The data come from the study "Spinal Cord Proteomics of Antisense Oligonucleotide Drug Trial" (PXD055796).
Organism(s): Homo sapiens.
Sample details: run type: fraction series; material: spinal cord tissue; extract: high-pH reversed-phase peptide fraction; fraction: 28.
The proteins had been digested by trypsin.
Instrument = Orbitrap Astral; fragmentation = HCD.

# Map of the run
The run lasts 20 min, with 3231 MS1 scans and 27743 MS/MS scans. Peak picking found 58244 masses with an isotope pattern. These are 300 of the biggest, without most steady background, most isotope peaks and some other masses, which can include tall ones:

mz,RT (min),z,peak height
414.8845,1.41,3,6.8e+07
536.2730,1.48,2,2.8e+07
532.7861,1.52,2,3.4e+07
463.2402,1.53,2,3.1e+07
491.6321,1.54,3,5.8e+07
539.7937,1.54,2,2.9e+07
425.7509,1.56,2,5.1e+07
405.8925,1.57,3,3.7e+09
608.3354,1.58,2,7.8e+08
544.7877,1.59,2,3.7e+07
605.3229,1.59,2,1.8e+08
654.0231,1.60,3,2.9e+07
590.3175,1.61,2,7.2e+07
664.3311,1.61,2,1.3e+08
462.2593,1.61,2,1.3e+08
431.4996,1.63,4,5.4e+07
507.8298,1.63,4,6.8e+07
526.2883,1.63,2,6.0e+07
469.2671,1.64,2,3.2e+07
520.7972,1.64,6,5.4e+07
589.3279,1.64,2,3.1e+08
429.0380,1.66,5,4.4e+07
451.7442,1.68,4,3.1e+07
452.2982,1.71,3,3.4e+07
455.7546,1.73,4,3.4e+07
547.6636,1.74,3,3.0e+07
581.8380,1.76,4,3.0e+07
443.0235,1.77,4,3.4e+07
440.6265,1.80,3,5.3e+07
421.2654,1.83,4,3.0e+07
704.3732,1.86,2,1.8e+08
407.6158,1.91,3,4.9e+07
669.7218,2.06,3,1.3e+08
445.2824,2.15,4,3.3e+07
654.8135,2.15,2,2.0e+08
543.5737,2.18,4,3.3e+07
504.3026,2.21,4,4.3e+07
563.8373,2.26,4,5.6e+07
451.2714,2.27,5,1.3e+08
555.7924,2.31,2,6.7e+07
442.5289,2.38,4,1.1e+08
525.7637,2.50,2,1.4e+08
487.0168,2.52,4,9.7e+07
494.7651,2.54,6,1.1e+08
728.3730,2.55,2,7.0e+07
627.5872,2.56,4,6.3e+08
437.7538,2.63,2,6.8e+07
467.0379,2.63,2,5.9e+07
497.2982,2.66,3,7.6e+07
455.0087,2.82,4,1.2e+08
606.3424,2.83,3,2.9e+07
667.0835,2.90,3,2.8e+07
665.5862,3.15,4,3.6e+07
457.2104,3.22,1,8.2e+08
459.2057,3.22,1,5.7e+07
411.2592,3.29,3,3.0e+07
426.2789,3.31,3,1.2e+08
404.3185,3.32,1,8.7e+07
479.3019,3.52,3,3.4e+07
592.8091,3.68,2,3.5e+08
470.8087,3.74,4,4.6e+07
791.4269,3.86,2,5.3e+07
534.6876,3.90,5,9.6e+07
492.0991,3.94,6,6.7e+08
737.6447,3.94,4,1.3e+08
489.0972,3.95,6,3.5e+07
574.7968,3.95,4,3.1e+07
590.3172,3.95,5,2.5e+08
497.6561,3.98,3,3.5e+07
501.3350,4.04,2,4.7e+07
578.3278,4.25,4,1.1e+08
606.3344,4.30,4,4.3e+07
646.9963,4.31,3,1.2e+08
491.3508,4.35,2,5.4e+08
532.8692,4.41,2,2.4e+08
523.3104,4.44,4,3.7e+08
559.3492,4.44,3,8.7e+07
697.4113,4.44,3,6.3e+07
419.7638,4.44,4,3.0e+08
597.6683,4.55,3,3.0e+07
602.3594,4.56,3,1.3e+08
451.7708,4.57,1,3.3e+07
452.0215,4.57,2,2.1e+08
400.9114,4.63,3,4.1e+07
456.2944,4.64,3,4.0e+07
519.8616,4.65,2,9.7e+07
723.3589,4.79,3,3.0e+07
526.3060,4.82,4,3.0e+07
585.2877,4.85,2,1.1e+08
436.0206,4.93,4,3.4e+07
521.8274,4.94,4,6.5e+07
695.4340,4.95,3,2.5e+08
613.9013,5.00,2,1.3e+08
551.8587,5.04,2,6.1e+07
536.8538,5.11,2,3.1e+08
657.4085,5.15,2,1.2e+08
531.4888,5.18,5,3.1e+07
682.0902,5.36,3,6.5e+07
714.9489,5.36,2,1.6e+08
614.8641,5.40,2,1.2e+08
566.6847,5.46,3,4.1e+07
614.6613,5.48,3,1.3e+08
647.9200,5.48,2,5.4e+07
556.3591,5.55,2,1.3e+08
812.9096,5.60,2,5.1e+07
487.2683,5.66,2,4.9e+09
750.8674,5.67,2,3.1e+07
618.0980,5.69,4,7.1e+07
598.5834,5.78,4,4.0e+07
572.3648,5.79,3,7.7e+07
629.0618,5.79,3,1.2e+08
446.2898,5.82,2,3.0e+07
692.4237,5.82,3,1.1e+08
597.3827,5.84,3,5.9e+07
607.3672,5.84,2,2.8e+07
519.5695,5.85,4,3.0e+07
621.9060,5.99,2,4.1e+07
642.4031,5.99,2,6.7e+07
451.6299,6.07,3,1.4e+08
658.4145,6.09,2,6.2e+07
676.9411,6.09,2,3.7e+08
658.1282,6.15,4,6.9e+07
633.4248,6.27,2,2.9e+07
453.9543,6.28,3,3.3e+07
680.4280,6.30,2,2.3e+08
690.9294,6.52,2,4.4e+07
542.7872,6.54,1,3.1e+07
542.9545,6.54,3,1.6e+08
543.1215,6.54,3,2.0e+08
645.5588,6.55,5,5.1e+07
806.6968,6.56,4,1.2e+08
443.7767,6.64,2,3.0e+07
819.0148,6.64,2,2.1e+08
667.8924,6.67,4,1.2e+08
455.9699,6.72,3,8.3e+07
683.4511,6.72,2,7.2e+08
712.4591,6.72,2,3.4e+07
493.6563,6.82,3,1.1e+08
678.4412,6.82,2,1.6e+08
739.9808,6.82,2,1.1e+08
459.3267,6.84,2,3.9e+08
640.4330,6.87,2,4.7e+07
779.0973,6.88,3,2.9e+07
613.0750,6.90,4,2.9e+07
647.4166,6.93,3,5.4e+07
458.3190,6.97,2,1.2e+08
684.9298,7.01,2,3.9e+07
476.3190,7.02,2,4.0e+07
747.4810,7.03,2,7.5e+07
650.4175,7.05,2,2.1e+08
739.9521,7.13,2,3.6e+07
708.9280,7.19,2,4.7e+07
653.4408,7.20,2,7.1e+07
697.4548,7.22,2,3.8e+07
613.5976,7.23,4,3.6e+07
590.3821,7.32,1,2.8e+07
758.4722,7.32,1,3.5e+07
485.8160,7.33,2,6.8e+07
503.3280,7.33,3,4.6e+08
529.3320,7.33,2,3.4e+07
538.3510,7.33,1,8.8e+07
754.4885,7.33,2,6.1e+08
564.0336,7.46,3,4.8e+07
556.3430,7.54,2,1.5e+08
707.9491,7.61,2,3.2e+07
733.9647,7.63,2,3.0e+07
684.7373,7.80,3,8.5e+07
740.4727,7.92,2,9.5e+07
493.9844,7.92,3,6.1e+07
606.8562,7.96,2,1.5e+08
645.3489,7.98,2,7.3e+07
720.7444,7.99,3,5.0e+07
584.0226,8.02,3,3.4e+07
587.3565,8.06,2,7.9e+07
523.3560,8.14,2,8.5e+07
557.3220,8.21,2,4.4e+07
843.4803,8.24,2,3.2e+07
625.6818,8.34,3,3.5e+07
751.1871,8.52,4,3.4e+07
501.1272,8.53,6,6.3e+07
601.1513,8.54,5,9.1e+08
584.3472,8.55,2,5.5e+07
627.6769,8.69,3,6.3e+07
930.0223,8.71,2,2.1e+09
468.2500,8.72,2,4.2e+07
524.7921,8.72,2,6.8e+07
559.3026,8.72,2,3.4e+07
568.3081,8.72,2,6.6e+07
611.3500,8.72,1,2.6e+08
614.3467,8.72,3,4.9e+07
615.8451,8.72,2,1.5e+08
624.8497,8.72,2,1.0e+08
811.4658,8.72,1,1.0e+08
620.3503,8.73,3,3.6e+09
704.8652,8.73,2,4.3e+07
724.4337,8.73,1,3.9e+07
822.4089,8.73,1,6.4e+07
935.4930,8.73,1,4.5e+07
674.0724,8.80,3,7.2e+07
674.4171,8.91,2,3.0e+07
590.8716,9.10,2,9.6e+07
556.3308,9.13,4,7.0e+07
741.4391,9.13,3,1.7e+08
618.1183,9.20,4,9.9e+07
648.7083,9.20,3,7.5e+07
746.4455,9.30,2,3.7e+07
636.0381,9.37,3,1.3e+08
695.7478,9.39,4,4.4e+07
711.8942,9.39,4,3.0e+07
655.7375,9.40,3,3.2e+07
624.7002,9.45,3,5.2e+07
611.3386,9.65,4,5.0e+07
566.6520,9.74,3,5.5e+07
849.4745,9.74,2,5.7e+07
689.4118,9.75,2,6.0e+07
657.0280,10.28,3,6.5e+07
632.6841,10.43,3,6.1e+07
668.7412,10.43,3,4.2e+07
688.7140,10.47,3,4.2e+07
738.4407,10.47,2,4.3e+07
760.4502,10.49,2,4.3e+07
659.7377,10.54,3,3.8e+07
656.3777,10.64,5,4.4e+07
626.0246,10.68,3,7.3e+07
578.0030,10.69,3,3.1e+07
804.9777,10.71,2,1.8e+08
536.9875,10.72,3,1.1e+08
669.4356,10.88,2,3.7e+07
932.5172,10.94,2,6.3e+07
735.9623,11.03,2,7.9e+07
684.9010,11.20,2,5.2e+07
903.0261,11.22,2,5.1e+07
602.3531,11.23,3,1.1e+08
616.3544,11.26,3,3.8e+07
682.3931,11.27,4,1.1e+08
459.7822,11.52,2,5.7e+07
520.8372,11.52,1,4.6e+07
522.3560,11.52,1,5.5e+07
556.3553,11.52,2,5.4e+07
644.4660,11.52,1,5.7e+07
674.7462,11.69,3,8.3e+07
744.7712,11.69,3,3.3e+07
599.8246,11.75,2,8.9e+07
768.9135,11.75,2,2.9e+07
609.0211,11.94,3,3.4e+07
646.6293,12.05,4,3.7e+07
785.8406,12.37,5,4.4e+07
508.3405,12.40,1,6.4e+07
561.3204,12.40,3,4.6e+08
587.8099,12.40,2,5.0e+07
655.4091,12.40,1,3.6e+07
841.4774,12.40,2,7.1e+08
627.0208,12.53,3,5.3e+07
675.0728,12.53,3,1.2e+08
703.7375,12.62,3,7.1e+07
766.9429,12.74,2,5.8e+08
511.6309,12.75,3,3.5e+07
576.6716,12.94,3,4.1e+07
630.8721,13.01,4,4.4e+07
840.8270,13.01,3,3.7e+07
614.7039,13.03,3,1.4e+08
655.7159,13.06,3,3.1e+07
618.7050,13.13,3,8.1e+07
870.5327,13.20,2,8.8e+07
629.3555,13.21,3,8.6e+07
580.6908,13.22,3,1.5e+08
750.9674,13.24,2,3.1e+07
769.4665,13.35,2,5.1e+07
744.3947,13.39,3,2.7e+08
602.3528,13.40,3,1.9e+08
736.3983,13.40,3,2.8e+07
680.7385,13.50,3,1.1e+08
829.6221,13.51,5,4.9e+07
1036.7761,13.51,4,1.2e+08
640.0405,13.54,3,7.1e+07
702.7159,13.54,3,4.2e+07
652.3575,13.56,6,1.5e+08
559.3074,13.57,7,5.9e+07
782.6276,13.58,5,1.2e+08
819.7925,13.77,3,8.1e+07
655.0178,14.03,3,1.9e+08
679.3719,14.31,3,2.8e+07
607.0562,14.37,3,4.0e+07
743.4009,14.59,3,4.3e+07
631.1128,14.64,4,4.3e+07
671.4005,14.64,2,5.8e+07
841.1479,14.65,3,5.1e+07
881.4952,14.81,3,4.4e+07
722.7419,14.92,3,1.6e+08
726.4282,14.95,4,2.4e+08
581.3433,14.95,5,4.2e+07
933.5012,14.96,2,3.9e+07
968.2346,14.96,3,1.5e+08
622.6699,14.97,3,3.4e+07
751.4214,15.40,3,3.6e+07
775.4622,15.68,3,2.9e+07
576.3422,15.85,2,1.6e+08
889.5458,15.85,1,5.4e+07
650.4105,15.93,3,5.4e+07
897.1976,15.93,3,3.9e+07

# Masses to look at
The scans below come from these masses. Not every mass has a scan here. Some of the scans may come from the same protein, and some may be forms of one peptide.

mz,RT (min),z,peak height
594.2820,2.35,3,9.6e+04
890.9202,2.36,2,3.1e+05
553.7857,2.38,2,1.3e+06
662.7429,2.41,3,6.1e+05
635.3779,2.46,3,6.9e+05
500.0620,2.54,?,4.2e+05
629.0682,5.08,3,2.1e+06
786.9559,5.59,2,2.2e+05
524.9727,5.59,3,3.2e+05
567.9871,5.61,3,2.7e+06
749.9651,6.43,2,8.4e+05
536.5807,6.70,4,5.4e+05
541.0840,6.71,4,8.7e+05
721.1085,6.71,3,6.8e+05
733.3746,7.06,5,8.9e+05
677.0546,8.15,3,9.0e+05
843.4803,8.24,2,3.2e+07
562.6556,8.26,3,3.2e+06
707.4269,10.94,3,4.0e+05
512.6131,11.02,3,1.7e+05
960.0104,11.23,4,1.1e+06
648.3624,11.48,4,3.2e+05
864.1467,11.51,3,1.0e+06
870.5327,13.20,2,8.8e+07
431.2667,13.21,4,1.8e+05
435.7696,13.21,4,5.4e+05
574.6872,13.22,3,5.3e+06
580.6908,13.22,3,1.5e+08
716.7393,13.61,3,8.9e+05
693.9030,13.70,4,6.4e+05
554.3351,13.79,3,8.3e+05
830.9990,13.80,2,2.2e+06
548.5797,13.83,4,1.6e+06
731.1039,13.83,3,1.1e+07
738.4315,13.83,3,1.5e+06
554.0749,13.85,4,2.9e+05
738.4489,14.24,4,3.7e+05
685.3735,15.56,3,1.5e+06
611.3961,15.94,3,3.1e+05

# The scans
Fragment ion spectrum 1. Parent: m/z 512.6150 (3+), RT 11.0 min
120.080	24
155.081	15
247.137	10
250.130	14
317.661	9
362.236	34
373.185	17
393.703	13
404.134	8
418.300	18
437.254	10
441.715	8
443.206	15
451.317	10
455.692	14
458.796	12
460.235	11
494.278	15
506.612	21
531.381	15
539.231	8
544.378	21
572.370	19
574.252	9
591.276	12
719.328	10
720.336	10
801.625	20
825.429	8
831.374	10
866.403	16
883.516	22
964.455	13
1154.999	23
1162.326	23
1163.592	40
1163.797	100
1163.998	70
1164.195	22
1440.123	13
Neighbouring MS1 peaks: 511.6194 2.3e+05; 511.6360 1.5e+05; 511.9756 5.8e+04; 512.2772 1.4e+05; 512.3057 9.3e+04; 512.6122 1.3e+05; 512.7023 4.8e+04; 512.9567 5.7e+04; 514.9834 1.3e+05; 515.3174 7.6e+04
Sequence: [TMTpro]-GPLPFQMPGMR with an M+1 precursor - probable
Fragment matches:
* 120.080 = Imm-F
* 362.236 = b1
* 373.185 = int PFQ
* 443.206 = y4-NH3
* 460.235 = y4
* 544.378 = a3
* 572.370 = b3
* 574.252 = y5-NH3
* 591.276 = y5
* 719.328 = y6
* 720.336 = y6 isotope
* 866.403 = y7

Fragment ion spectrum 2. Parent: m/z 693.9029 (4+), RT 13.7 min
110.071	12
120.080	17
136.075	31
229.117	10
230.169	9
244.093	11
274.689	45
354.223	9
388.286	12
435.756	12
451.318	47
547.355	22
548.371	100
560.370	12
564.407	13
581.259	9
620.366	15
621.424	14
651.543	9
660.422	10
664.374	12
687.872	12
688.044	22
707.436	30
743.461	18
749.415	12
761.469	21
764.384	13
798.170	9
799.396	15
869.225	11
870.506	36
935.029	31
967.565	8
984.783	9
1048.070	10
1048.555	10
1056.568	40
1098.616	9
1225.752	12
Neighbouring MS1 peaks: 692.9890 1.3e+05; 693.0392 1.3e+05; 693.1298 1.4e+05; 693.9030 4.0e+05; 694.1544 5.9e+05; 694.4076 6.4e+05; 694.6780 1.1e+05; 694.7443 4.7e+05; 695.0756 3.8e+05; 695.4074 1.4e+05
Sequence: [TMTpro]-EILTLLQGVHQGAGFQDIPK[TMTpro] - probable
Fragment matches:
* 110.071 = Imm-H
* 120.080 = Imm-F
* 229.117 = int DI
* 244.093 = int QD
* 274.689 = y2++
* 451.318 = y1
* 548.371 = y2
* 660.422 = b3
* 743.461 = b4-H2O
* 761.469 = b4
* 935.029 = b15++
* 1056.568 = b17++

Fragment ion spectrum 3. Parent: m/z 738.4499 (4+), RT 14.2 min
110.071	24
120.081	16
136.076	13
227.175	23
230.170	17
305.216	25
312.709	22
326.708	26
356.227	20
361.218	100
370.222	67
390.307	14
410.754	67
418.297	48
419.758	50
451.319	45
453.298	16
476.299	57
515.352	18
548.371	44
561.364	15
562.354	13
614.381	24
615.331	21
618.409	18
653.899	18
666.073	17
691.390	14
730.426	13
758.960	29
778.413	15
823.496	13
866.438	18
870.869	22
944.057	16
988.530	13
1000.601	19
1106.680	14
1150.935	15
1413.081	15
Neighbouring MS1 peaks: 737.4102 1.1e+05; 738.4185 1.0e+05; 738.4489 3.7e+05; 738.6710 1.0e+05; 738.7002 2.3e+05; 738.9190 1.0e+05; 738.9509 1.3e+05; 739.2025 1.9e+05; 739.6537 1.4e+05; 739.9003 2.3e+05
Sequence: [TMTpro]-LPHSVLLEIQK[TMTpro]ELLDYK[TMTpro] - confident
Fragment matches:
* 110.071 = Imm-H
* 136.076 = Imm-Y
* 227.175 = int LL
* 305.216 = tag ion
* 326.708 = b3++
* 361.218 = b4-H2O++
* 370.222 = b4++
* 390.307 = a1
* 410.754 = b5-H2O++
* 418.297 = b1
* 419.758 = b5++
* 451.319 = y1
* 476.299 = b6++
* 515.352 = b2
* 561.364 = int QK[TMTpro]
* 562.354 = int K[TMTpro]E
* 614.381 = y2
* 653.899 = b9++
* 666.073 = b12+++
* 758.960 = y7++
* 944.057 = y10++
* 1000.601 = y11++
* 1106.680 = y13++

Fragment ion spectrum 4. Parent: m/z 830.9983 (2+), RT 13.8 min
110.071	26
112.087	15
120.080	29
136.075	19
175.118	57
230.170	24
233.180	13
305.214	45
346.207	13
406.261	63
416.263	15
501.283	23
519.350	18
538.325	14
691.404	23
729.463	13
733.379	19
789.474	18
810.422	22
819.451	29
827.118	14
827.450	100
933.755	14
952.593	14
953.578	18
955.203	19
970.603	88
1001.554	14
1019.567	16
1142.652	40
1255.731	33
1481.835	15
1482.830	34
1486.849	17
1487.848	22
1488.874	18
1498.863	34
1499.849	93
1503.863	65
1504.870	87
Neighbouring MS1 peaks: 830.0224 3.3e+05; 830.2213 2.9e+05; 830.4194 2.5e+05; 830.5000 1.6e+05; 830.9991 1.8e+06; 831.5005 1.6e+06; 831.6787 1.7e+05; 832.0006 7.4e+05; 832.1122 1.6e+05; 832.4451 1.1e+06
Sequence: [TMTpro]-TLGDQLSLLLGAR - confident
Fragment matches:
* 112.087 = Imm-R-NH3
* 175.118 = y1
* 305.214 = tag ion
* 406.261 = b1
* 416.263 = y4
* 519.350 = b2
* 691.404 = b4
* 729.463 = y7
* 819.451 = b5
* 952.593 = y9-H2O
* 953.578 = y9-NH3
* 970.603 = y9
* 1001.554 = b7-H2O
* 1019.567 = b7
* 1142.652 = y11
* 1255.731 = y12

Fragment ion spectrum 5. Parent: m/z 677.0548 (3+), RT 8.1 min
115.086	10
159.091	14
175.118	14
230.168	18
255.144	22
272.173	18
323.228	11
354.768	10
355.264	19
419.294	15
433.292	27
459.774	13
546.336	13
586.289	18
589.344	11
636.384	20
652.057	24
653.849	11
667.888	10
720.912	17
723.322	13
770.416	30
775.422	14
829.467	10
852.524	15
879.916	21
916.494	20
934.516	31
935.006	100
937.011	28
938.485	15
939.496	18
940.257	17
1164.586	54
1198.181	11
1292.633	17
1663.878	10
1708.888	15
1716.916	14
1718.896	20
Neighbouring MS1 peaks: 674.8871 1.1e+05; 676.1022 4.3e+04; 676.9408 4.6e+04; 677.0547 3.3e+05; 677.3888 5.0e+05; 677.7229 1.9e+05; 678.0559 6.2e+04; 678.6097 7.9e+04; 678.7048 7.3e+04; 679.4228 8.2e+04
Sequence: [TMTpro]-K[TMTpro]QPEYWFAVPR - confident
Fragment matches:
* 159.091 = Imm-W
* 175.118 = y1
* 255.144 = y2-NH3
* 272.173 = y2
* 433.292 = b2++
* 546.336 = b4++
* 589.344 = y5
* 720.912 = b6++
* 775.422 = y6
* 938.485 = y7
* 939.496 = y7 isotope
* 1164.586 = y9
* 1292.633 = y10

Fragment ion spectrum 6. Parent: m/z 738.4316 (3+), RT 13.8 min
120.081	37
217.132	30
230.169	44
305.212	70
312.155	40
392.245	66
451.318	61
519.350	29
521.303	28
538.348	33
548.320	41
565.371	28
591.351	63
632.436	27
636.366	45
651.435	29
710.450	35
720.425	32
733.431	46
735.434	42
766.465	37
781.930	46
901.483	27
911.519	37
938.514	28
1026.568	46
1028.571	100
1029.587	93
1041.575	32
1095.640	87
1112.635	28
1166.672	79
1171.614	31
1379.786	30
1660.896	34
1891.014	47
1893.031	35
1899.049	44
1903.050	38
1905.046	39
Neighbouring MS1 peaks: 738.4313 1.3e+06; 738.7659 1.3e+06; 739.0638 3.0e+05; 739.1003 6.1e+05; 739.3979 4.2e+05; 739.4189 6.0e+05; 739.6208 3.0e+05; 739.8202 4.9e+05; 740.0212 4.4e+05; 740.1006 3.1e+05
Sequence: [TMTpro]-SPFVVNVAPPLDLSK[TMTpro] + a sodium ion in place of a proton (+21.982 Da) (site open) - probable
Fragment matches:
* 120.081 = Imm-F
* 305.212 = tag ion
* 392.245 = b1
* 451.318 = y1
* 538.348 = y2
* 548.320 = y7++
* 636.366 = b3
* 651.435 = y3
* 735.434 = b4
* 911.519 = y14++
* 1095.640 = y7
* 1166.672 = y8
* 1379.786 = y10

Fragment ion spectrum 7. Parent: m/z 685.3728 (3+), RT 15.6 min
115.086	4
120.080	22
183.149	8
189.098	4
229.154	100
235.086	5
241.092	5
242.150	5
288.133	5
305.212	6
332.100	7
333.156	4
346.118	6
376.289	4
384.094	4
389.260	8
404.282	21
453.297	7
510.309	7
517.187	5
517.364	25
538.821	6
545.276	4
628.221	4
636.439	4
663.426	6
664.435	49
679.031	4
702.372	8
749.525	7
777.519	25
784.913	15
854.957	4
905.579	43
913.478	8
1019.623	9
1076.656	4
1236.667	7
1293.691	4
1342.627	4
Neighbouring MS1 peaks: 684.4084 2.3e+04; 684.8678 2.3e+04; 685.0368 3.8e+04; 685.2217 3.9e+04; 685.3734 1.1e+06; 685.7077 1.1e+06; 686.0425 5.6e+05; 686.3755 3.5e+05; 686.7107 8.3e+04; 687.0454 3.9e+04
Sequence: [TMTpro]-VIFLQGGGC[Carbamidomethyl]GQFSAVPL - confident
Fragment matches:
* 120.080 = Imm-F
* 229.154 = y2
* 242.150 = int LQ
* 305.212 = tag ion
* 332.100 = int GGGC[Carbamidomethyl]
* 333.156 = int GQF
* 346.118 = int C[Carbamidomethyl]GQ
* 376.289 = a1
* 404.282 = b1
* 517.364 = b2
* 636.439 = a3
* 664.435 = b3
* 749.525 = a4
* 777.519 = b4
* 905.579 = b5
* 1019.623 = b7
* 1236.667 = b9
* 1293.691 = b10

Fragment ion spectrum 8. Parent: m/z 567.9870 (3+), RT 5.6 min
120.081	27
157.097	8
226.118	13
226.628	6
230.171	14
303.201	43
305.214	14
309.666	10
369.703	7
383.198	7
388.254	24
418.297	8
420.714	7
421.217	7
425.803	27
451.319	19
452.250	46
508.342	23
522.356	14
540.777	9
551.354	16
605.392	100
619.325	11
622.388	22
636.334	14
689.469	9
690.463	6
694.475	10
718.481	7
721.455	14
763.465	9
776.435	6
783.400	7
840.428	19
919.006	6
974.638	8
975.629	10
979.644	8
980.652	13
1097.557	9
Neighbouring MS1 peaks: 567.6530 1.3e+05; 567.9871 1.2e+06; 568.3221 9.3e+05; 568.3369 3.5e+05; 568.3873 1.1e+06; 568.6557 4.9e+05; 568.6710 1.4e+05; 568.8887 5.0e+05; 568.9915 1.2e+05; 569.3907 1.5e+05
Sequence: [TMTpro]-M[Oxidation]PSFGVSAPGK[TMTpro] - confident
Fragment matches:
* 120.081 = Imm-F
* 157.097 = int GV
* 226.118 = int APG
* 303.201 = y3++
* 305.214 = tag ion
* 451.319 = y1
* 452.250 = b1
* 508.342 = y2
* 605.392 = y3
* 636.334 = b3
* 763.465 = y5
* 783.400 = b4
* 840.428 = b5
* 1097.557 = b8

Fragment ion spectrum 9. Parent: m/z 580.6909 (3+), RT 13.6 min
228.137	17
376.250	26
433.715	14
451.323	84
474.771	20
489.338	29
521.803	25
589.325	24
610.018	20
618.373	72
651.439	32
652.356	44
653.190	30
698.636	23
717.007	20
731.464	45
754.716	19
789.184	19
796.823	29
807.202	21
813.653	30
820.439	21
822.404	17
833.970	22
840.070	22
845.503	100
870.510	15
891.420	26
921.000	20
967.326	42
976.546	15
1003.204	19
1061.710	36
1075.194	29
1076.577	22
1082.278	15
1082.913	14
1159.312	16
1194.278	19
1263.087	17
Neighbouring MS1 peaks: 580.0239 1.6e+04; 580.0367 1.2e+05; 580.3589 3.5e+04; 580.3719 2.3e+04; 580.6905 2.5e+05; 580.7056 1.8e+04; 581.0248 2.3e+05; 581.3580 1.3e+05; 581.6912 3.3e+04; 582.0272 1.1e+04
Sequence: [TMTpro]-ALELNMLSLK[TMTpro] - confident
Fragment matches:
* 376.250 = b1
* 451.323 = y1
* 489.338 = b2
* 618.373 = b3
* 651.439 = y3
* 731.464 = b4
* 845.503 = b5
* 976.546 = b6

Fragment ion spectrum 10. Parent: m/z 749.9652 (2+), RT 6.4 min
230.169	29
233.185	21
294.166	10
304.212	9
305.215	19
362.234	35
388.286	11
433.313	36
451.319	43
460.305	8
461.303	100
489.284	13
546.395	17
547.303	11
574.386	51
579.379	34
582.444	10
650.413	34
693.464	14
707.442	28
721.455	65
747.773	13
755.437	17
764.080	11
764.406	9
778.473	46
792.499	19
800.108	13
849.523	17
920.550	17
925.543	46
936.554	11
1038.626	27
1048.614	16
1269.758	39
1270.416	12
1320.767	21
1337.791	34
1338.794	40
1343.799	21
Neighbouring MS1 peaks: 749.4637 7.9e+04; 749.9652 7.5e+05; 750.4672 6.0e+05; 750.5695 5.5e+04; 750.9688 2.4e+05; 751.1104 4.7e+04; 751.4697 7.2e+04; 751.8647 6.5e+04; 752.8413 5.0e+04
Sequence: [TMTpro]-GVIFAGAQK[TMTpro] - confident
Fragment matches:
* 305.215 = tag ion
* 362.234 = b1
* 433.313 = a2
* 451.319 = y1
* 461.303 = b2
* 546.395 = a3
* 574.386 = b3
* 579.379 = y2
* 650.413 = y3
* 693.464 = a4
* 707.442 = y4
* 721.455 = b4
* 778.473 = y5
* 792.499 = b5
* 849.523 = b6
* 920.550 = b7
* 925.543 = y6
* 1038.626 = y7
* 1048.614 = b8

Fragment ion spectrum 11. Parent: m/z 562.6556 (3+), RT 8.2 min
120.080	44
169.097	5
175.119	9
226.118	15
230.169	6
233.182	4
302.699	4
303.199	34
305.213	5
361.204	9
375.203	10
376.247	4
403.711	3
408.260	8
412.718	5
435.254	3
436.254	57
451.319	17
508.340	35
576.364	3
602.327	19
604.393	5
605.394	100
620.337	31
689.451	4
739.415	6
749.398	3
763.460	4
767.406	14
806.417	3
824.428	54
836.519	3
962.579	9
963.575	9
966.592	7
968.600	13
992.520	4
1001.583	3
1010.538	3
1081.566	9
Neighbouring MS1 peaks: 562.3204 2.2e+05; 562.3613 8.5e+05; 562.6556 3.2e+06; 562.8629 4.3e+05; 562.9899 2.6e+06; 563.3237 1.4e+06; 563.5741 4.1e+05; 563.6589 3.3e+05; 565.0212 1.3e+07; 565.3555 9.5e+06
Relative to scan 8, this peptide measures about 15.99 Da lighter. Shared peaks include scan 8's y1, y2, y3, y3++ and y5. Moved by the same mass: scan 8's b1 to 436.254, b3 to 620.337, b4 to 767.406, b5 to 824.428, b8 to 1081.566.
Sequence: [TMTpro]-MPSFGVSAPGK[TMTpro] - confident
Fragment matches:
* 120.080 = Imm-F
* 169.097 = int AP
* 226.118 = int APG
* 303.199 = y3++
* 305.213 = tag ion
* 408.260 = a1
* 436.254 = b1
* 451.319 = y1
* 508.340 = y2
* 602.327 = b3-H2O
* 605.394 = y3
* 620.337 = b3
* 739.415 = a4
* 749.398 = b4-H2O
* 763.460 = y5
* 767.406 = b4
* 806.417 = b5-H2O
* 824.428 = b5
* 992.520 = b7-H2O
* 1081.566 = b8

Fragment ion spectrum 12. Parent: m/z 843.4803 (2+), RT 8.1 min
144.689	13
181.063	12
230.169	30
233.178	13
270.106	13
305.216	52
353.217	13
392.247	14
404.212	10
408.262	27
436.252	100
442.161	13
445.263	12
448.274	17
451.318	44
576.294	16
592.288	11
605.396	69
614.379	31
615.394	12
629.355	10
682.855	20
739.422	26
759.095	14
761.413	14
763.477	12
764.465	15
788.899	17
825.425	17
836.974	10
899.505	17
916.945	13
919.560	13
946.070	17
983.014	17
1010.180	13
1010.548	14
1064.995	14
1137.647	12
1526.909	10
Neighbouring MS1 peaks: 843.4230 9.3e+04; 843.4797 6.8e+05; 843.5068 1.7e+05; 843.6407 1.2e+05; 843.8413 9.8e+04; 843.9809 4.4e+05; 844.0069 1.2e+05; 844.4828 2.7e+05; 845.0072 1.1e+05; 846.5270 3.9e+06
Same neutral mass as scan 11, in a different charge state and at about the same time. The peaks in common include scan 11's b1, y1, y3 and y5.
Sequence: [TMTpro]-MPSFGVSAPGK[TMTpro] - confident
Fragment matches:
* 305.216 = tag ion
* 408.262 = a1
* 436.252 = b1
* 451.318 = y1
* 605.396 = y3
* 763.477 = y5
* 919.560 = y7
* 1010.548 = b7

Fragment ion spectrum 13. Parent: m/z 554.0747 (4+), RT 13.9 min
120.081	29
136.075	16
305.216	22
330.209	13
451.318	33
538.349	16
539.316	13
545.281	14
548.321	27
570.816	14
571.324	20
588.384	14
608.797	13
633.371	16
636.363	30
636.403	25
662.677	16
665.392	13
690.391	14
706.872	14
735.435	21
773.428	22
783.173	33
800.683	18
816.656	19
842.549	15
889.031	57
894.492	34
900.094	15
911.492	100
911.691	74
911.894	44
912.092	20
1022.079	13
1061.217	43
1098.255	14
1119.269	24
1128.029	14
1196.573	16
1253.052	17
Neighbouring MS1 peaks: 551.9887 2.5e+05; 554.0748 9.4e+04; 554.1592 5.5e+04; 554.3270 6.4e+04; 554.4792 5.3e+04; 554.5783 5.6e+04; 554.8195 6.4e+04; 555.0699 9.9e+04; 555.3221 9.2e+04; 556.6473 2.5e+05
Same neutral mass as scan 6, at another charge and at about the same time. Recurring here: that scan's b3, b4, y1, y2 and y7++.
Sequence: [TMTpro]-SPFVVNVAPPLDLSK[TMTpro], carrying a sodium ion in place of a proton (+21.982 Da) at an undetermined site - probable
Fragment matches:
* 120.081 = Imm-F
* 451.318 = y1
* 538.349 = y2
* 539.316 = y7-H2O++
* 548.321 = y7++
* 633.371 = y9++
* 636.363 = b3
* 690.391 = y10++
* 735.435 = b4

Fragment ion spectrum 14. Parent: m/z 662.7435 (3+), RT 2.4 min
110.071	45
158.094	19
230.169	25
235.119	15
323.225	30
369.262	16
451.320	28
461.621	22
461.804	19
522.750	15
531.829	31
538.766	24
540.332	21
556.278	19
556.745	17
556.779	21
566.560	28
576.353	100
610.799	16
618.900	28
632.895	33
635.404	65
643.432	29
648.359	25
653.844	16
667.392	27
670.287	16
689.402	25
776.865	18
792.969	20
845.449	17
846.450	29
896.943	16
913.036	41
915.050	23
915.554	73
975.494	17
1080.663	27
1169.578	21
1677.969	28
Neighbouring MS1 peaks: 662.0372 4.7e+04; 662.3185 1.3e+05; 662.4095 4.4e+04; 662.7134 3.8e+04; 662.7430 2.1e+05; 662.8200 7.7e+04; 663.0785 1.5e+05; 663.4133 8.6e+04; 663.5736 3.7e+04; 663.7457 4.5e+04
Sequence: [TMTpro]-K[TMTpro]AGGSAALSPSK[TMTpro] - confident
Fragment matches:
* 369.262 = b1++
* 451.320 = y1
* 461.804 = b4++
* 531.829 = b6-H2O++
* 576.353 = b7++
* 632.895 = b8++
* 635.404 = y3
* 1080.663 = b6

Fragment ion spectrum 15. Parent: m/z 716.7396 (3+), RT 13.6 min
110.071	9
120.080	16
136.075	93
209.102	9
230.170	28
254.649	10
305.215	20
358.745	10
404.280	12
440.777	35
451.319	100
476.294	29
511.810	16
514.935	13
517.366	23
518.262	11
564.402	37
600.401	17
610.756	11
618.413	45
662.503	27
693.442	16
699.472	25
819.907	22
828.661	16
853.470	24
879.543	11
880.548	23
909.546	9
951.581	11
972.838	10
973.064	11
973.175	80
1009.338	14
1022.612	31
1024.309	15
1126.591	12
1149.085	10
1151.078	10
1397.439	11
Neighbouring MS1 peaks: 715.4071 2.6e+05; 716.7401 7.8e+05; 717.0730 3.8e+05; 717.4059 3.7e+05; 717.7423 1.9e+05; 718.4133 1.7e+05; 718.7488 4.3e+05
Sequence: [TMTpro]-VITVYAALC[Carbamidomethyl]C[Carbamidomethyl]EIK[TMTpro] - confident
Fragment matches:
* 136.075 = Imm-Y
* 305.215 = tag ion
* 404.280 = b1
* 451.319 = y1
* 517.366 = b2
* 564.402 = y2
* 600.401 = b3-H2O
* 618.413 = b3
* 693.442 = y3
* 699.472 = b4-H2O
* 853.470 = y4
* 880.548 = b5
* 951.581 = b6
* 1022.612 = b7
* 1126.591 = y6

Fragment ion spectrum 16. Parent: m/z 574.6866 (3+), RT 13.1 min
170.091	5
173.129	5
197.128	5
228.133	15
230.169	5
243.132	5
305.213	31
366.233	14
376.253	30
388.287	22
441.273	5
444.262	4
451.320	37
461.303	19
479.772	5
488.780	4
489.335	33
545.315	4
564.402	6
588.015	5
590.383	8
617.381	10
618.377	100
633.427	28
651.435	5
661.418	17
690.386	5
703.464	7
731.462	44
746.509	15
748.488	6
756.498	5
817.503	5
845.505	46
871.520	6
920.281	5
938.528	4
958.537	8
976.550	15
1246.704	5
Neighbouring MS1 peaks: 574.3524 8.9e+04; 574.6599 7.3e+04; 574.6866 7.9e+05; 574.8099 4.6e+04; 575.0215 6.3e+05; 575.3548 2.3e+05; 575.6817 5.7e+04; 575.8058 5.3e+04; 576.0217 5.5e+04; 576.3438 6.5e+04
Relative to scan 9, this peptide measures about 18.01 Da lighter. The peaks in common include that scan's b1, b2, b3, b4, b5, b6 and y1. Shifted by that mass: scan 9's y3 to 633.427.
Sequence: [TMTpro]-ALELNMLS[Dehydrated]LK[TMTpro] - probable
Fragment matches:
* 228.133 = int LN
* 243.132 = int LE
* 305.213 = tag ion
* 376.253 = b1
* 451.320 = y1
* 489.335 = b2
* 564.402 = y2
* 590.383 = a3
* 618.377 = b3
* 633.427 = y3
* 703.464 = a4
* 731.462 = b4
* 746.509 = y4
* 845.505 = b5
* 958.537 = b6-H2O
* 976.550 = b6

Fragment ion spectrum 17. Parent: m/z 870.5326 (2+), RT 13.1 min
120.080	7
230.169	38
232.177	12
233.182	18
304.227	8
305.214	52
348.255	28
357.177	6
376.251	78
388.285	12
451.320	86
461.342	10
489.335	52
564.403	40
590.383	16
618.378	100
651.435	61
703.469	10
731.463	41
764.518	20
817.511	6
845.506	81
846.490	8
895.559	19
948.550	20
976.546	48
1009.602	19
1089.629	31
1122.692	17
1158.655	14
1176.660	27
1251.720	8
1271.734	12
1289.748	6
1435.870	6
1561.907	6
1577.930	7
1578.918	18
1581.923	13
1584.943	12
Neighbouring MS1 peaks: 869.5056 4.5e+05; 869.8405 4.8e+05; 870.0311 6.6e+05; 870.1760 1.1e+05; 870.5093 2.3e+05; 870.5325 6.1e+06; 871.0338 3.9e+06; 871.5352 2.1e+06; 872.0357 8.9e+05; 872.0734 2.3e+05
The same neutral mass as scan 9, in a different charge state and at about the same time. The peaks in common include scan 9's b1, b2, b3, b4, b5, b6, y1 and y3.
Sequence: [TMTpro]-ALELNMLSLK[TMTpro] - confident
Fragment matches:
* 305.214 = tag ion
* 348.255 = a1
* 357.177 = int ELN
* 376.251 = b1
* 451.320 = y1
* 461.342 = a2
* 489.335 = b2
* 564.403 = y2
* 590.383 = a3
* 618.378 = b3
* 651.435 = y3
* 703.469 = a4
* 731.463 = b4
* 764.518 = y4
* 817.511 = a5
* 845.506 = b5
* 895.559 = y5
* 948.550 = a6
* 976.546 = b6
* 1009.602 = y6
* 1089.629 = b7
* 1122.692 = y7
* 1158.655 = b8-H2O
* 1176.660 = b8
* 1251.720 = y8
* 1271.734 = b9-H2O
* 1289.748 = b9

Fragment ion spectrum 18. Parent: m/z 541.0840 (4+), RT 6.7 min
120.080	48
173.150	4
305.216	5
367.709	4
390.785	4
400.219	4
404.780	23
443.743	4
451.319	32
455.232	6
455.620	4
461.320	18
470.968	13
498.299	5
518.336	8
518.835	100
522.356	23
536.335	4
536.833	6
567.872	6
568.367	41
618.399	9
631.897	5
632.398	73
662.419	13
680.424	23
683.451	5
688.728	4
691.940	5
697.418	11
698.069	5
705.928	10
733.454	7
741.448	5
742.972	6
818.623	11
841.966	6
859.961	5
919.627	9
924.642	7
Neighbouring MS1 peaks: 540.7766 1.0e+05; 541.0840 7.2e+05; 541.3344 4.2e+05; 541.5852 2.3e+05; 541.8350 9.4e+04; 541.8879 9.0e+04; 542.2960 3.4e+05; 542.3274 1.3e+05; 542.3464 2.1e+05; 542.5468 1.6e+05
Sequence: [TMTpro]-AK[TMTpro]LDVQFAGTAK[TMTpro] - confident
Fragment matches:
* 120.080 = Imm-F
* 305.216 = tag ion
* 404.780 = b2++
* 451.319 = y1
* 461.320 = b3++
* 518.835 = b4++
* 522.356 = y2
* 568.367 = b5++
* 632.398 = b6++
* 662.419 = y4-H2O
* 680.424 = y4
* 697.418 = b7-NH3++
* 705.928 = b7++
* 733.454 = y5-H2O
* 741.448 = b8++

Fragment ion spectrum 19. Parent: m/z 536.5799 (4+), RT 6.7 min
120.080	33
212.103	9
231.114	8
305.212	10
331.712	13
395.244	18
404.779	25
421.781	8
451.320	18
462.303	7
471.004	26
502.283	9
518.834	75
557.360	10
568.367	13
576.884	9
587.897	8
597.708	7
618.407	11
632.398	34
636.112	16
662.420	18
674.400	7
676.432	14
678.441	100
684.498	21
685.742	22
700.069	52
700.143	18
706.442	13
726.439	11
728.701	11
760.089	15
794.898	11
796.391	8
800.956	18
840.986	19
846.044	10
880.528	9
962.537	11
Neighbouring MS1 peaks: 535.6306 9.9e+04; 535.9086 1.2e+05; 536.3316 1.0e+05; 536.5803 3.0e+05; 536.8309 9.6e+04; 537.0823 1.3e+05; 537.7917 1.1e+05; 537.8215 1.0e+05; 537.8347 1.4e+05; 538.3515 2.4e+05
Compared with scan 18, this peptide measures about 18.02 Da lighter. Recurring here: scan 18's b2++, b4++, b5++, b6++ and y1. Moved by the same mass: that scan's y4 to 662.420.
Sequence: [TMTpro]-AK[TMTpro]LDVQFAGT[Dehydrated]AK[TMTpro] - probable
Fragment matches:
* 120.080 = Imm-F
* 212.103 = int AGT[Dehydrated]
* 305.212 = tag ion
* 331.712 = y4++
* 404.779 = b2++
* 451.320 = y1
* 518.834 = b4++
* 568.367 = b5++
* 632.398 = b6++
* 662.420 = y4
* 880.528 = y6

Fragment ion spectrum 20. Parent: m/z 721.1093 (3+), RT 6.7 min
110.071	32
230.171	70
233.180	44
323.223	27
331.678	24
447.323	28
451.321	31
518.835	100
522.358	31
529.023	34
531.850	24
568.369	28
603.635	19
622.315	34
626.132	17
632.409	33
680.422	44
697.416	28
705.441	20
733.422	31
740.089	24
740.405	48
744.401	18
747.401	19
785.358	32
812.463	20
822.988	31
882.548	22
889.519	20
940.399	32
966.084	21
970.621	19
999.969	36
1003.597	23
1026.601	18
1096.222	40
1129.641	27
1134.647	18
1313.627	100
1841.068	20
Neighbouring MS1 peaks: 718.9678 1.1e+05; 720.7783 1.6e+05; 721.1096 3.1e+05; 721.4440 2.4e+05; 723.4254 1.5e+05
The same neutral mass as scan 18, in a different charge state and at about the same time. Shared peaks include that scan's b4++, b5++, b6++, y1, y2 and y4.
Sequence: [TMTpro]-AK[TMTpro]LDVQFAGTAK[TMTpro] - confident
Fragment matches:
* 451.321 = y1
* 518.835 = b4++
* 522.358 = y2
* 568.369 = b5++
* 632.409 = b6++
* 680.422 = y4
* 697.416 = b7-NH3++
* 1026.601 = y7

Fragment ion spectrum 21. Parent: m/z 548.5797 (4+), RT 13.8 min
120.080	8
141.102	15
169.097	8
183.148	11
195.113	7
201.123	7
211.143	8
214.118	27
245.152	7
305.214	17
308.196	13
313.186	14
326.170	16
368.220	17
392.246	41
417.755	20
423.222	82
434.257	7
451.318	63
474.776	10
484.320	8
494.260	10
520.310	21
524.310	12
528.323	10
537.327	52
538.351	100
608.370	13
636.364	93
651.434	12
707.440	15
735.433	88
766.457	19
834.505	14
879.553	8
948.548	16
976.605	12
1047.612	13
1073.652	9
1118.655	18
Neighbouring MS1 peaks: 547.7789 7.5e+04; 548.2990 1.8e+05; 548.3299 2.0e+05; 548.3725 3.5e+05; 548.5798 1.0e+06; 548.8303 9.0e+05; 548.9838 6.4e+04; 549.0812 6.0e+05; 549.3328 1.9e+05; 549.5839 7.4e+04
Compared with scan 13, the neutral mass is about 21.98 Da lighter. Shared peaks include that scan's b3, b4, y1 and y2. Moved by the same mass, divided by the ion's charge: that scan's y7++ to 537.327.
Sequence: [TMTpro]-SPFVVNVAPPLDLSK[TMTpro] - confident
Fragment matches:
* 120.080 = Imm-F
* 141.102 = int AP-CO
* 169.097 = int AP
* 183.148 = int PL-CO
* 195.113 = int PP
* 201.123 = int LS
* 211.143 = int PL
* 214.118 = int VN
* 305.214 = tag ion
* 308.196 = int PPL
* 313.186 = int VVN
* 326.170 = int PLD
* 392.246 = b1
* 423.222 = int PPLD
* 451.318 = y1
* 528.323 = y7-H2O++
* 537.327 = y7++
* 538.351 = y2
* 608.370 = a3
* 636.364 = b3
* 651.434 = y3
* 707.440 = a4
* 735.433 = b4
* 766.457 = y4
* 834.505 = b5
* 879.553 = y5
* 948.548 = b6
* 976.605 = y6
* 1047.612 = b7
* 1073.652 = y7
* 1118.655 = b8

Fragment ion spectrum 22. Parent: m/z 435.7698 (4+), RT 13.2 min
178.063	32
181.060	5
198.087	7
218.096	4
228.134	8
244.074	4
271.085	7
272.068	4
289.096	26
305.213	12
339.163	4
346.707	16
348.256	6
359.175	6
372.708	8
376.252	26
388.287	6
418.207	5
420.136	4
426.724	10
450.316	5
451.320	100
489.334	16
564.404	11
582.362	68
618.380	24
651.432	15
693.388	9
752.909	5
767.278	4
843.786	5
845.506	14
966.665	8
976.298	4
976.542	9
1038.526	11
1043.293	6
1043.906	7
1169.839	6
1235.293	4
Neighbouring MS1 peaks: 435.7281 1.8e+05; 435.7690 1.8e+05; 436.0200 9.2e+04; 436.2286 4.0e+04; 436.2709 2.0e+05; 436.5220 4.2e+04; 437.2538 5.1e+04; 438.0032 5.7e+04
The same neutral mass as scan 17, at another charge and at about the same time. Shared peaks include scan 17's b1, b2, b3, b5, b6, y1, y2 and y3.
Sequence: [TMTpro]-ALELNMLSLK[TMTpro] - confident
Fragment matches:
* 228.134 = int LN
* 305.213 = tag ion
* 348.256 = a1
* 359.175 = int LNM
* 376.252 = b1
* 451.320 = y1
* 489.334 = b2
* 564.404 = y2
* 618.380 = b3
* 651.432 = y3
* 845.506 = b5
* 976.542 = b6

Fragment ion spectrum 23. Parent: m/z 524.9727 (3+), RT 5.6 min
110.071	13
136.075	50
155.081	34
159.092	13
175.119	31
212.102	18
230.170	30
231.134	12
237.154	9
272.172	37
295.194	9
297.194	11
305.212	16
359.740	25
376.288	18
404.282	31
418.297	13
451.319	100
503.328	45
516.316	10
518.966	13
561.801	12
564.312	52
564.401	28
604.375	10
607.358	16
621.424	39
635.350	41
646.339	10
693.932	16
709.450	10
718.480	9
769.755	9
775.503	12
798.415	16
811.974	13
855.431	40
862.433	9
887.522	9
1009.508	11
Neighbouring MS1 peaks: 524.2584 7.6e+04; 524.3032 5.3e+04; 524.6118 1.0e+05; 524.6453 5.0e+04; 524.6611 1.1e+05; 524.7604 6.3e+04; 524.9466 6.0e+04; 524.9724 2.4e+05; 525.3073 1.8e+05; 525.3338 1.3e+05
Sequence: [TMTpro]-VC[Carbamidomethyl]AYGPGLK[TMTpro] - confident
Fragment matches:
* 136.075 = Imm-Y
* 155.081 = int GP
* 212.102 = int GPG
* 305.212 = tag ion
* 359.740 = y4++
* 376.288 = a1
* 404.282 = b1
* 451.319 = y1
* 518.966 = parent-H2O+++
* 564.312 = b2
* 564.401 = y2
* 607.358 = a3
* 621.424 = y3
* 635.350 = b3
* 718.480 = y4
* 775.503 = y5
* 798.415 = b4
* 855.431 = b5
* 1009.508 = b7

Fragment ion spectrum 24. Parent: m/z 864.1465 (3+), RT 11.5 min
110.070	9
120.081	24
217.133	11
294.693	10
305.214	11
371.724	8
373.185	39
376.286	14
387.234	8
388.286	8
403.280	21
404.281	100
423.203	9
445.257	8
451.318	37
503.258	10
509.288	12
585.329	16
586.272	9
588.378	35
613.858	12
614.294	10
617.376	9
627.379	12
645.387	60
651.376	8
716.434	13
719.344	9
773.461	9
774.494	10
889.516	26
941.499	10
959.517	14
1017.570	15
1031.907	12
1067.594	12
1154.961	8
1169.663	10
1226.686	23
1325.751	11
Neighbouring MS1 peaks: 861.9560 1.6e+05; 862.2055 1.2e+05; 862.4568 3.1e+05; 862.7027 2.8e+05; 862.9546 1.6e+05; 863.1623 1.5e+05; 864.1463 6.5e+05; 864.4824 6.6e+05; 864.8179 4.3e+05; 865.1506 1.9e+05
Sequence: [TMTpro]-VPGSPFQFTVGPLGEGGAHK[TMTpro] - confident
Fragment matches:
* 110.070 = Imm-H
* 120.081 = Imm-F
* 294.693 = y2++
* 305.214 = tag ion
* 373.185 = int PFQ
* 376.286 = a1
* 387.234 = y5++
* 404.281 = b1
* 423.203 = int FQF
* 451.318 = y1
* 585.329 = y9++
* 588.378 = y2
* 614.294 = int PGSPFQ
* 627.379 = b4-H2O
* 645.387 = b4
* 716.434 = y4
* 773.461 = y5
* 889.516 = b6
* 941.499 = y7-H2O
* 959.517 = y7
* 1017.570 = b7
* 1169.663 = y9
* 1226.686 = y10
* 1325.751 = y11

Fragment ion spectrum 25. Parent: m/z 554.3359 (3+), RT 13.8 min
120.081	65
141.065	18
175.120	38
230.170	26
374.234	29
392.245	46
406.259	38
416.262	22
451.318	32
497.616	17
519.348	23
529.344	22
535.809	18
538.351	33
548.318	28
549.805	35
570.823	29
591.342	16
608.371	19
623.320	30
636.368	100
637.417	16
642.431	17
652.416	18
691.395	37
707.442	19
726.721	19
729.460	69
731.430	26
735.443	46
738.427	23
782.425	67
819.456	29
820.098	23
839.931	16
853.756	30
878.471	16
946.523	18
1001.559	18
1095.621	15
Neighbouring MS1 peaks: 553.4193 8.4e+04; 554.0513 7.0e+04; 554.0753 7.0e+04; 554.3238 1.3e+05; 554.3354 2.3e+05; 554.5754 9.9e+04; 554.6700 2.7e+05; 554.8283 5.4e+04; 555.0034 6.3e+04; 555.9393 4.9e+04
Same neutral mass as scan 4, at another charge and at about the same time. The peaks in common include scan 4's b1, b2, b4, b5, y1, y4 and y7.
Sequence: [TMTpro]-TLGDQLSLLLGAR - confident
Fragment matches:
* 175.120 = y1
* 406.259 = b1
* 416.262 = y4
* 519.348 = b2
* 529.344 = y5
* 642.431 = y6
* 691.395 = b4
* 729.460 = y7
* 819.456 = b5
* 1001.559 = b7-H2O

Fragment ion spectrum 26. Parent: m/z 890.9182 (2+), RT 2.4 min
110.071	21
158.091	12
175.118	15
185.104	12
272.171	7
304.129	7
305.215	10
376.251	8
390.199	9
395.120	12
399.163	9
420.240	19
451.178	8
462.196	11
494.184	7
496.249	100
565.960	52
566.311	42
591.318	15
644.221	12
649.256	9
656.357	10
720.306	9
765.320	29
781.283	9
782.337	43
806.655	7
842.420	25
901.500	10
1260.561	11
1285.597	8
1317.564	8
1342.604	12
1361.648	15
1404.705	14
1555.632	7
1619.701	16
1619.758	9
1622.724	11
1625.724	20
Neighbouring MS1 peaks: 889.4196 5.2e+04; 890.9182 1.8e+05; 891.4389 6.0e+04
Sequence: [TMTpro]-DTYVTDNGDGTYR - confident
Fragment matches:
* 158.091 = y1-NH3
* 175.118 = y1
* 305.215 = tag ion
* 420.240 = b1
* 496.249 = y4
* 656.357 = a3
* 765.320 = y7-NH3
* 782.337 = y7
* 1260.561 = y11
* 1285.597 = b9
* 1342.604 = b10

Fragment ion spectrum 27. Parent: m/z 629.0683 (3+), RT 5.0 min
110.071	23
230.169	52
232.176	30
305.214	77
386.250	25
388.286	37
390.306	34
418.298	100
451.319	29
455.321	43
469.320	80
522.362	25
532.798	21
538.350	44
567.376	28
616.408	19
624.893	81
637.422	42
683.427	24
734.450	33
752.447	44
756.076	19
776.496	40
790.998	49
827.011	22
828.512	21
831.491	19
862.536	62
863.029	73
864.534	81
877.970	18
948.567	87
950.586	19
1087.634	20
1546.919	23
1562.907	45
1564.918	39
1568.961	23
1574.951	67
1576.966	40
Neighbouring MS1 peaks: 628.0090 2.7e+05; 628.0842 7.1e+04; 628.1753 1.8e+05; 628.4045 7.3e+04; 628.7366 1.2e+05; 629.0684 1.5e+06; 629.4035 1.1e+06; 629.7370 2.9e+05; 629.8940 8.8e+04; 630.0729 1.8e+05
Sequence: [TMTpro]-LSK[TMTpro]PVDVSK[TMTpro] - confident
Fragment matches:
* 305.214 = tag ion
* 390.306 = a1
* 418.298 = b1
* 451.319 = y1
* 469.320 = b3++
* 538.350 = y2
* 567.376 = b5++
* 624.893 = b6++
* 637.422 = y3
* 734.450 = y8++
* 752.447 = y4
* 948.567 = y6

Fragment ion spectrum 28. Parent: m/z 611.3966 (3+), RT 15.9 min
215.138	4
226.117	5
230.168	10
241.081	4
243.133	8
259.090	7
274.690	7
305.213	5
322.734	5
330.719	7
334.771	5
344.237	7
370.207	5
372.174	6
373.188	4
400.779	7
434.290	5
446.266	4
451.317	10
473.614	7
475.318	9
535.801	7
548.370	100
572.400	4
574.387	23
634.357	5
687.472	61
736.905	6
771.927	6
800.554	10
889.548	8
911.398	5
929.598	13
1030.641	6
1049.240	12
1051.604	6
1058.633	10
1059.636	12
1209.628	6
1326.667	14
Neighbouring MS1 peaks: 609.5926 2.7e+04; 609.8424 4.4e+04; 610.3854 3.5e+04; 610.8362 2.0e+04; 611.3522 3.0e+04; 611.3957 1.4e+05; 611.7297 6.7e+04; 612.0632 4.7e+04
Sequence: [TMTpro]-GIVLLEELLPK[TMTpro] - confident
Fragment matches:
* 215.138 = int LE-CO
* 241.081 = int EE-H2O
* 243.133 = int LE
* 259.090 = int EE
* 274.690 = y2++
* 305.213 = tag ion
* 372.174 = int LEE
* 434.290 = y1-NH3
* 451.317 = y1
* 475.318 = b2
* 548.370 = y2
* 574.387 = b3
* 687.472 = b4
* 800.554 = b5
* 929.598 = b6
* 1030.641 = a7
* 1058.633 = b7
* 1059.636 = b7 isotope

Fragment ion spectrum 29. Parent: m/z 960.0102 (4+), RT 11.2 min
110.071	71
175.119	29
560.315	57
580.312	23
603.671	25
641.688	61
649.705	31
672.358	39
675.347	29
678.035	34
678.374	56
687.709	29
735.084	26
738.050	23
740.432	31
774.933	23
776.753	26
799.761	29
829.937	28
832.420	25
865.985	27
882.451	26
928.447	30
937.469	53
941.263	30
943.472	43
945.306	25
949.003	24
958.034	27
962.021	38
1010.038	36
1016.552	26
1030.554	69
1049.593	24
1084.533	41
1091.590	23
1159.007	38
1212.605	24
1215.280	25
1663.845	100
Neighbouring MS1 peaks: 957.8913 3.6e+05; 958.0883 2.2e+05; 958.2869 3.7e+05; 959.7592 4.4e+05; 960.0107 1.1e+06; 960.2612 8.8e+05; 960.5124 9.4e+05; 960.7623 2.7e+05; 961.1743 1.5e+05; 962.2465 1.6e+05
Sequence: [TMTpro]-GLHQMGIK[TMTpro]YDGNHIPGSPLQFYVDAINSR with an M+1 precursor - probable
Fragment matches:
* 110.071 = Imm-H
* 175.119 = y1
* 560.315 = y5
* 580.312 = int PGSPLQ
* 603.671 = b11+++
* 641.688 = b12+++
* 675.347 = y6
* 740.432 = b4
* 832.420 = y15++
* 937.469 = y8
* 962.021 = b12++
* 1030.554 = b13++
* 1084.533 = y9
* 1212.605 = y10
* 1663.845 = y15

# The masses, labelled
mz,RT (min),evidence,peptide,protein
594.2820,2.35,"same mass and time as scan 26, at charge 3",[TMTpro]-DTYVTDNGDGTYR,FLNC
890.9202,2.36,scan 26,[TMTpro]-DTYVTDNGDGTYR,FLNC
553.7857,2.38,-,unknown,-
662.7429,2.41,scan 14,[TMTpro]-K[TMTpro]AGGSAALSPSK[TMTpro],H1-10
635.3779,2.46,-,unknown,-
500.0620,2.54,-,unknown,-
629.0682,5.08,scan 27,[TMTpro]-LSK[TMTpro]PVDVSK[TMTpro],PSAT1
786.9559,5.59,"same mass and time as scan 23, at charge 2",[TMTpro]-VC[Carbamidomethyl]AYGPGLK[TMTpro],FLNC
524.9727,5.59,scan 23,[TMTpro]-VC[Carbamidomethyl]AYGPGLK[TMTpro],FLNC
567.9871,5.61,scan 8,[TMTpro]-M[Oxidation]PSFGVSAPGK[TMTpro],AHNAK2
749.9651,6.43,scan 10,[TMTpro]-GVIFAGAQK[TMTpro],PSAT1
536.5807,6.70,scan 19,[TMTpro]-AK[TMTpro]LDVQFAGT[Dehydrated]AK[TMTpro],FLNC
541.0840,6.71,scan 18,[TMTpro]-AK[TMTpro]LDVQFAGTAK[TMTpro],FLNC
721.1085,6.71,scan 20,[TMTpro]-AK[TMTpro]LDVQFAGTAK[TMTpro],FLNC
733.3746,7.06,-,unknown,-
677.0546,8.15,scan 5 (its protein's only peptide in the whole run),[TMTpro]-K[TMTpro]QPEYWFAVPR,NCOA7 (rests on one peptide)
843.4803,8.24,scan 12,[TMTpro]-MPSFGVSAPGK[TMTpro],AHNAK2
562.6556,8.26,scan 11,[TMTpro]-MPSFGVSAPGK[TMTpro],AHNAK2
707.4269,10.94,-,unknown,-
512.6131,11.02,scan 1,[TMTpro]-GPLPFQMPGMR with an M+1 precursor,AHNAK2
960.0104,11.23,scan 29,[TMTpro]-GLHQMGIK[TMTpro]YDGNHIPGSPLQFYVDAINSR with an M+1 precursor,FLNC
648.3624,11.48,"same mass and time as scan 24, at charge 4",[TMTpro]-VPGSPFQFTVGPLGEGGAHK[TMTpro],FLNC (or a close relative)
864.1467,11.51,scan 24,[TMTpro]-VPGSPFQFTVGPLGEGGAHK[TMTpro],FLNC (or a close relative)
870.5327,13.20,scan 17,[TMTpro]-ALELNMLSLK[TMTpro],PSAT1
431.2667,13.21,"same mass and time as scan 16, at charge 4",[TMTpro]-ALELNMLS[Dehydrated]LK[TMTpro],PSAT1
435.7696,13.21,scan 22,[TMTpro]-ALELNMLSLK[TMTpro],PSAT1
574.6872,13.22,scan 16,[TMTpro]-ALELNMLS[Dehydrated]LK[TMTpro],PSAT1
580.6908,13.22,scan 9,[TMTpro]-ALELNMLSLK[TMTpro],PSAT1
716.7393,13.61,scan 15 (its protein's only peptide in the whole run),[TMTpro]-VITVYAALC[Carbamidomethyl]C[Carbamidomethyl]EIK[TMTpro],WASHC4 (rests on one peptide)
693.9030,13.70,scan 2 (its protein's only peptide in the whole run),[TMTpro]-EILTLLQGVHQGAGFQDIPK[TMTpro],TSN (rests on one peptide)
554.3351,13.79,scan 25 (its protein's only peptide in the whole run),[TMTpro]-TLGDQLSLLLGAR,MRC2 (rests on one peptide)
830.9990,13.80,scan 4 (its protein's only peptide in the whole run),[TMTpro]-TLGDQLSLLLGAR,MRC2 (rests on one peptide)
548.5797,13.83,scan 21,[TMTpro]-SPFVVNVAPPLDLSK[TMTpro],FLNC
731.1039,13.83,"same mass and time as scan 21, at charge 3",[TMTpro]-SPFVVNVAPPLDLSK[TMTpro],FLNC
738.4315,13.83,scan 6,"[TMTpro]-SPFVVNVAPPLDLSK[TMTpro], carrying a sodium ion in place of a proton (+21.982 Da) at an undetermined site",FLNC
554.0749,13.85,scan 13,"[TMTpro]-SPFVVNVAPPLDLSK[TMTpro], carrying a sodium ion in place of a proton (+21.982 Da) at an undetermined site",FLNC
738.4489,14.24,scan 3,[TMTpro]-LPHSVLLEIQK[TMTpro]ELLDYK[TMTpro],PSAT1
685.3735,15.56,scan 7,[TMTpro]-VIFLQGGGC[Carbamidomethyl]GQFSAVPL,PSAT1
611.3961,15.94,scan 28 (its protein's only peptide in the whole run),[TMTpro]-GIVLLEELLPK[TMTpro],FIS1 (rests on one peptide)

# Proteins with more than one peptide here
- Scans 1, 8, 11 and 12: 2 peptides of Protein AHNAK2 (AHNAK2, Q8IVF2). These scans cover residues 840-850 and 5304-5314 of its 5795 residues.
- Scans 3, 7, 9, 10, 16, 17, 22 and 27: 5 peptides of Phosphoserine aminotransferase (PSAT1, Q9Y617). These scans cover residues 17-33, 72-88, 182-190, 192-200 and 324-333 of its 370 residues.
- Scans 6, 13, 18, 19, 20, 21, 23, 24, 26 and 29: 6 peptides of Filamin-C (FLNC, Q14315). These scans cover residues 900-911, 954-968, 1065-1073, 1301-1313, 1832-1860 and 2297-2316 of its 2725 residues. 1 of the peptides could also come from a close relative.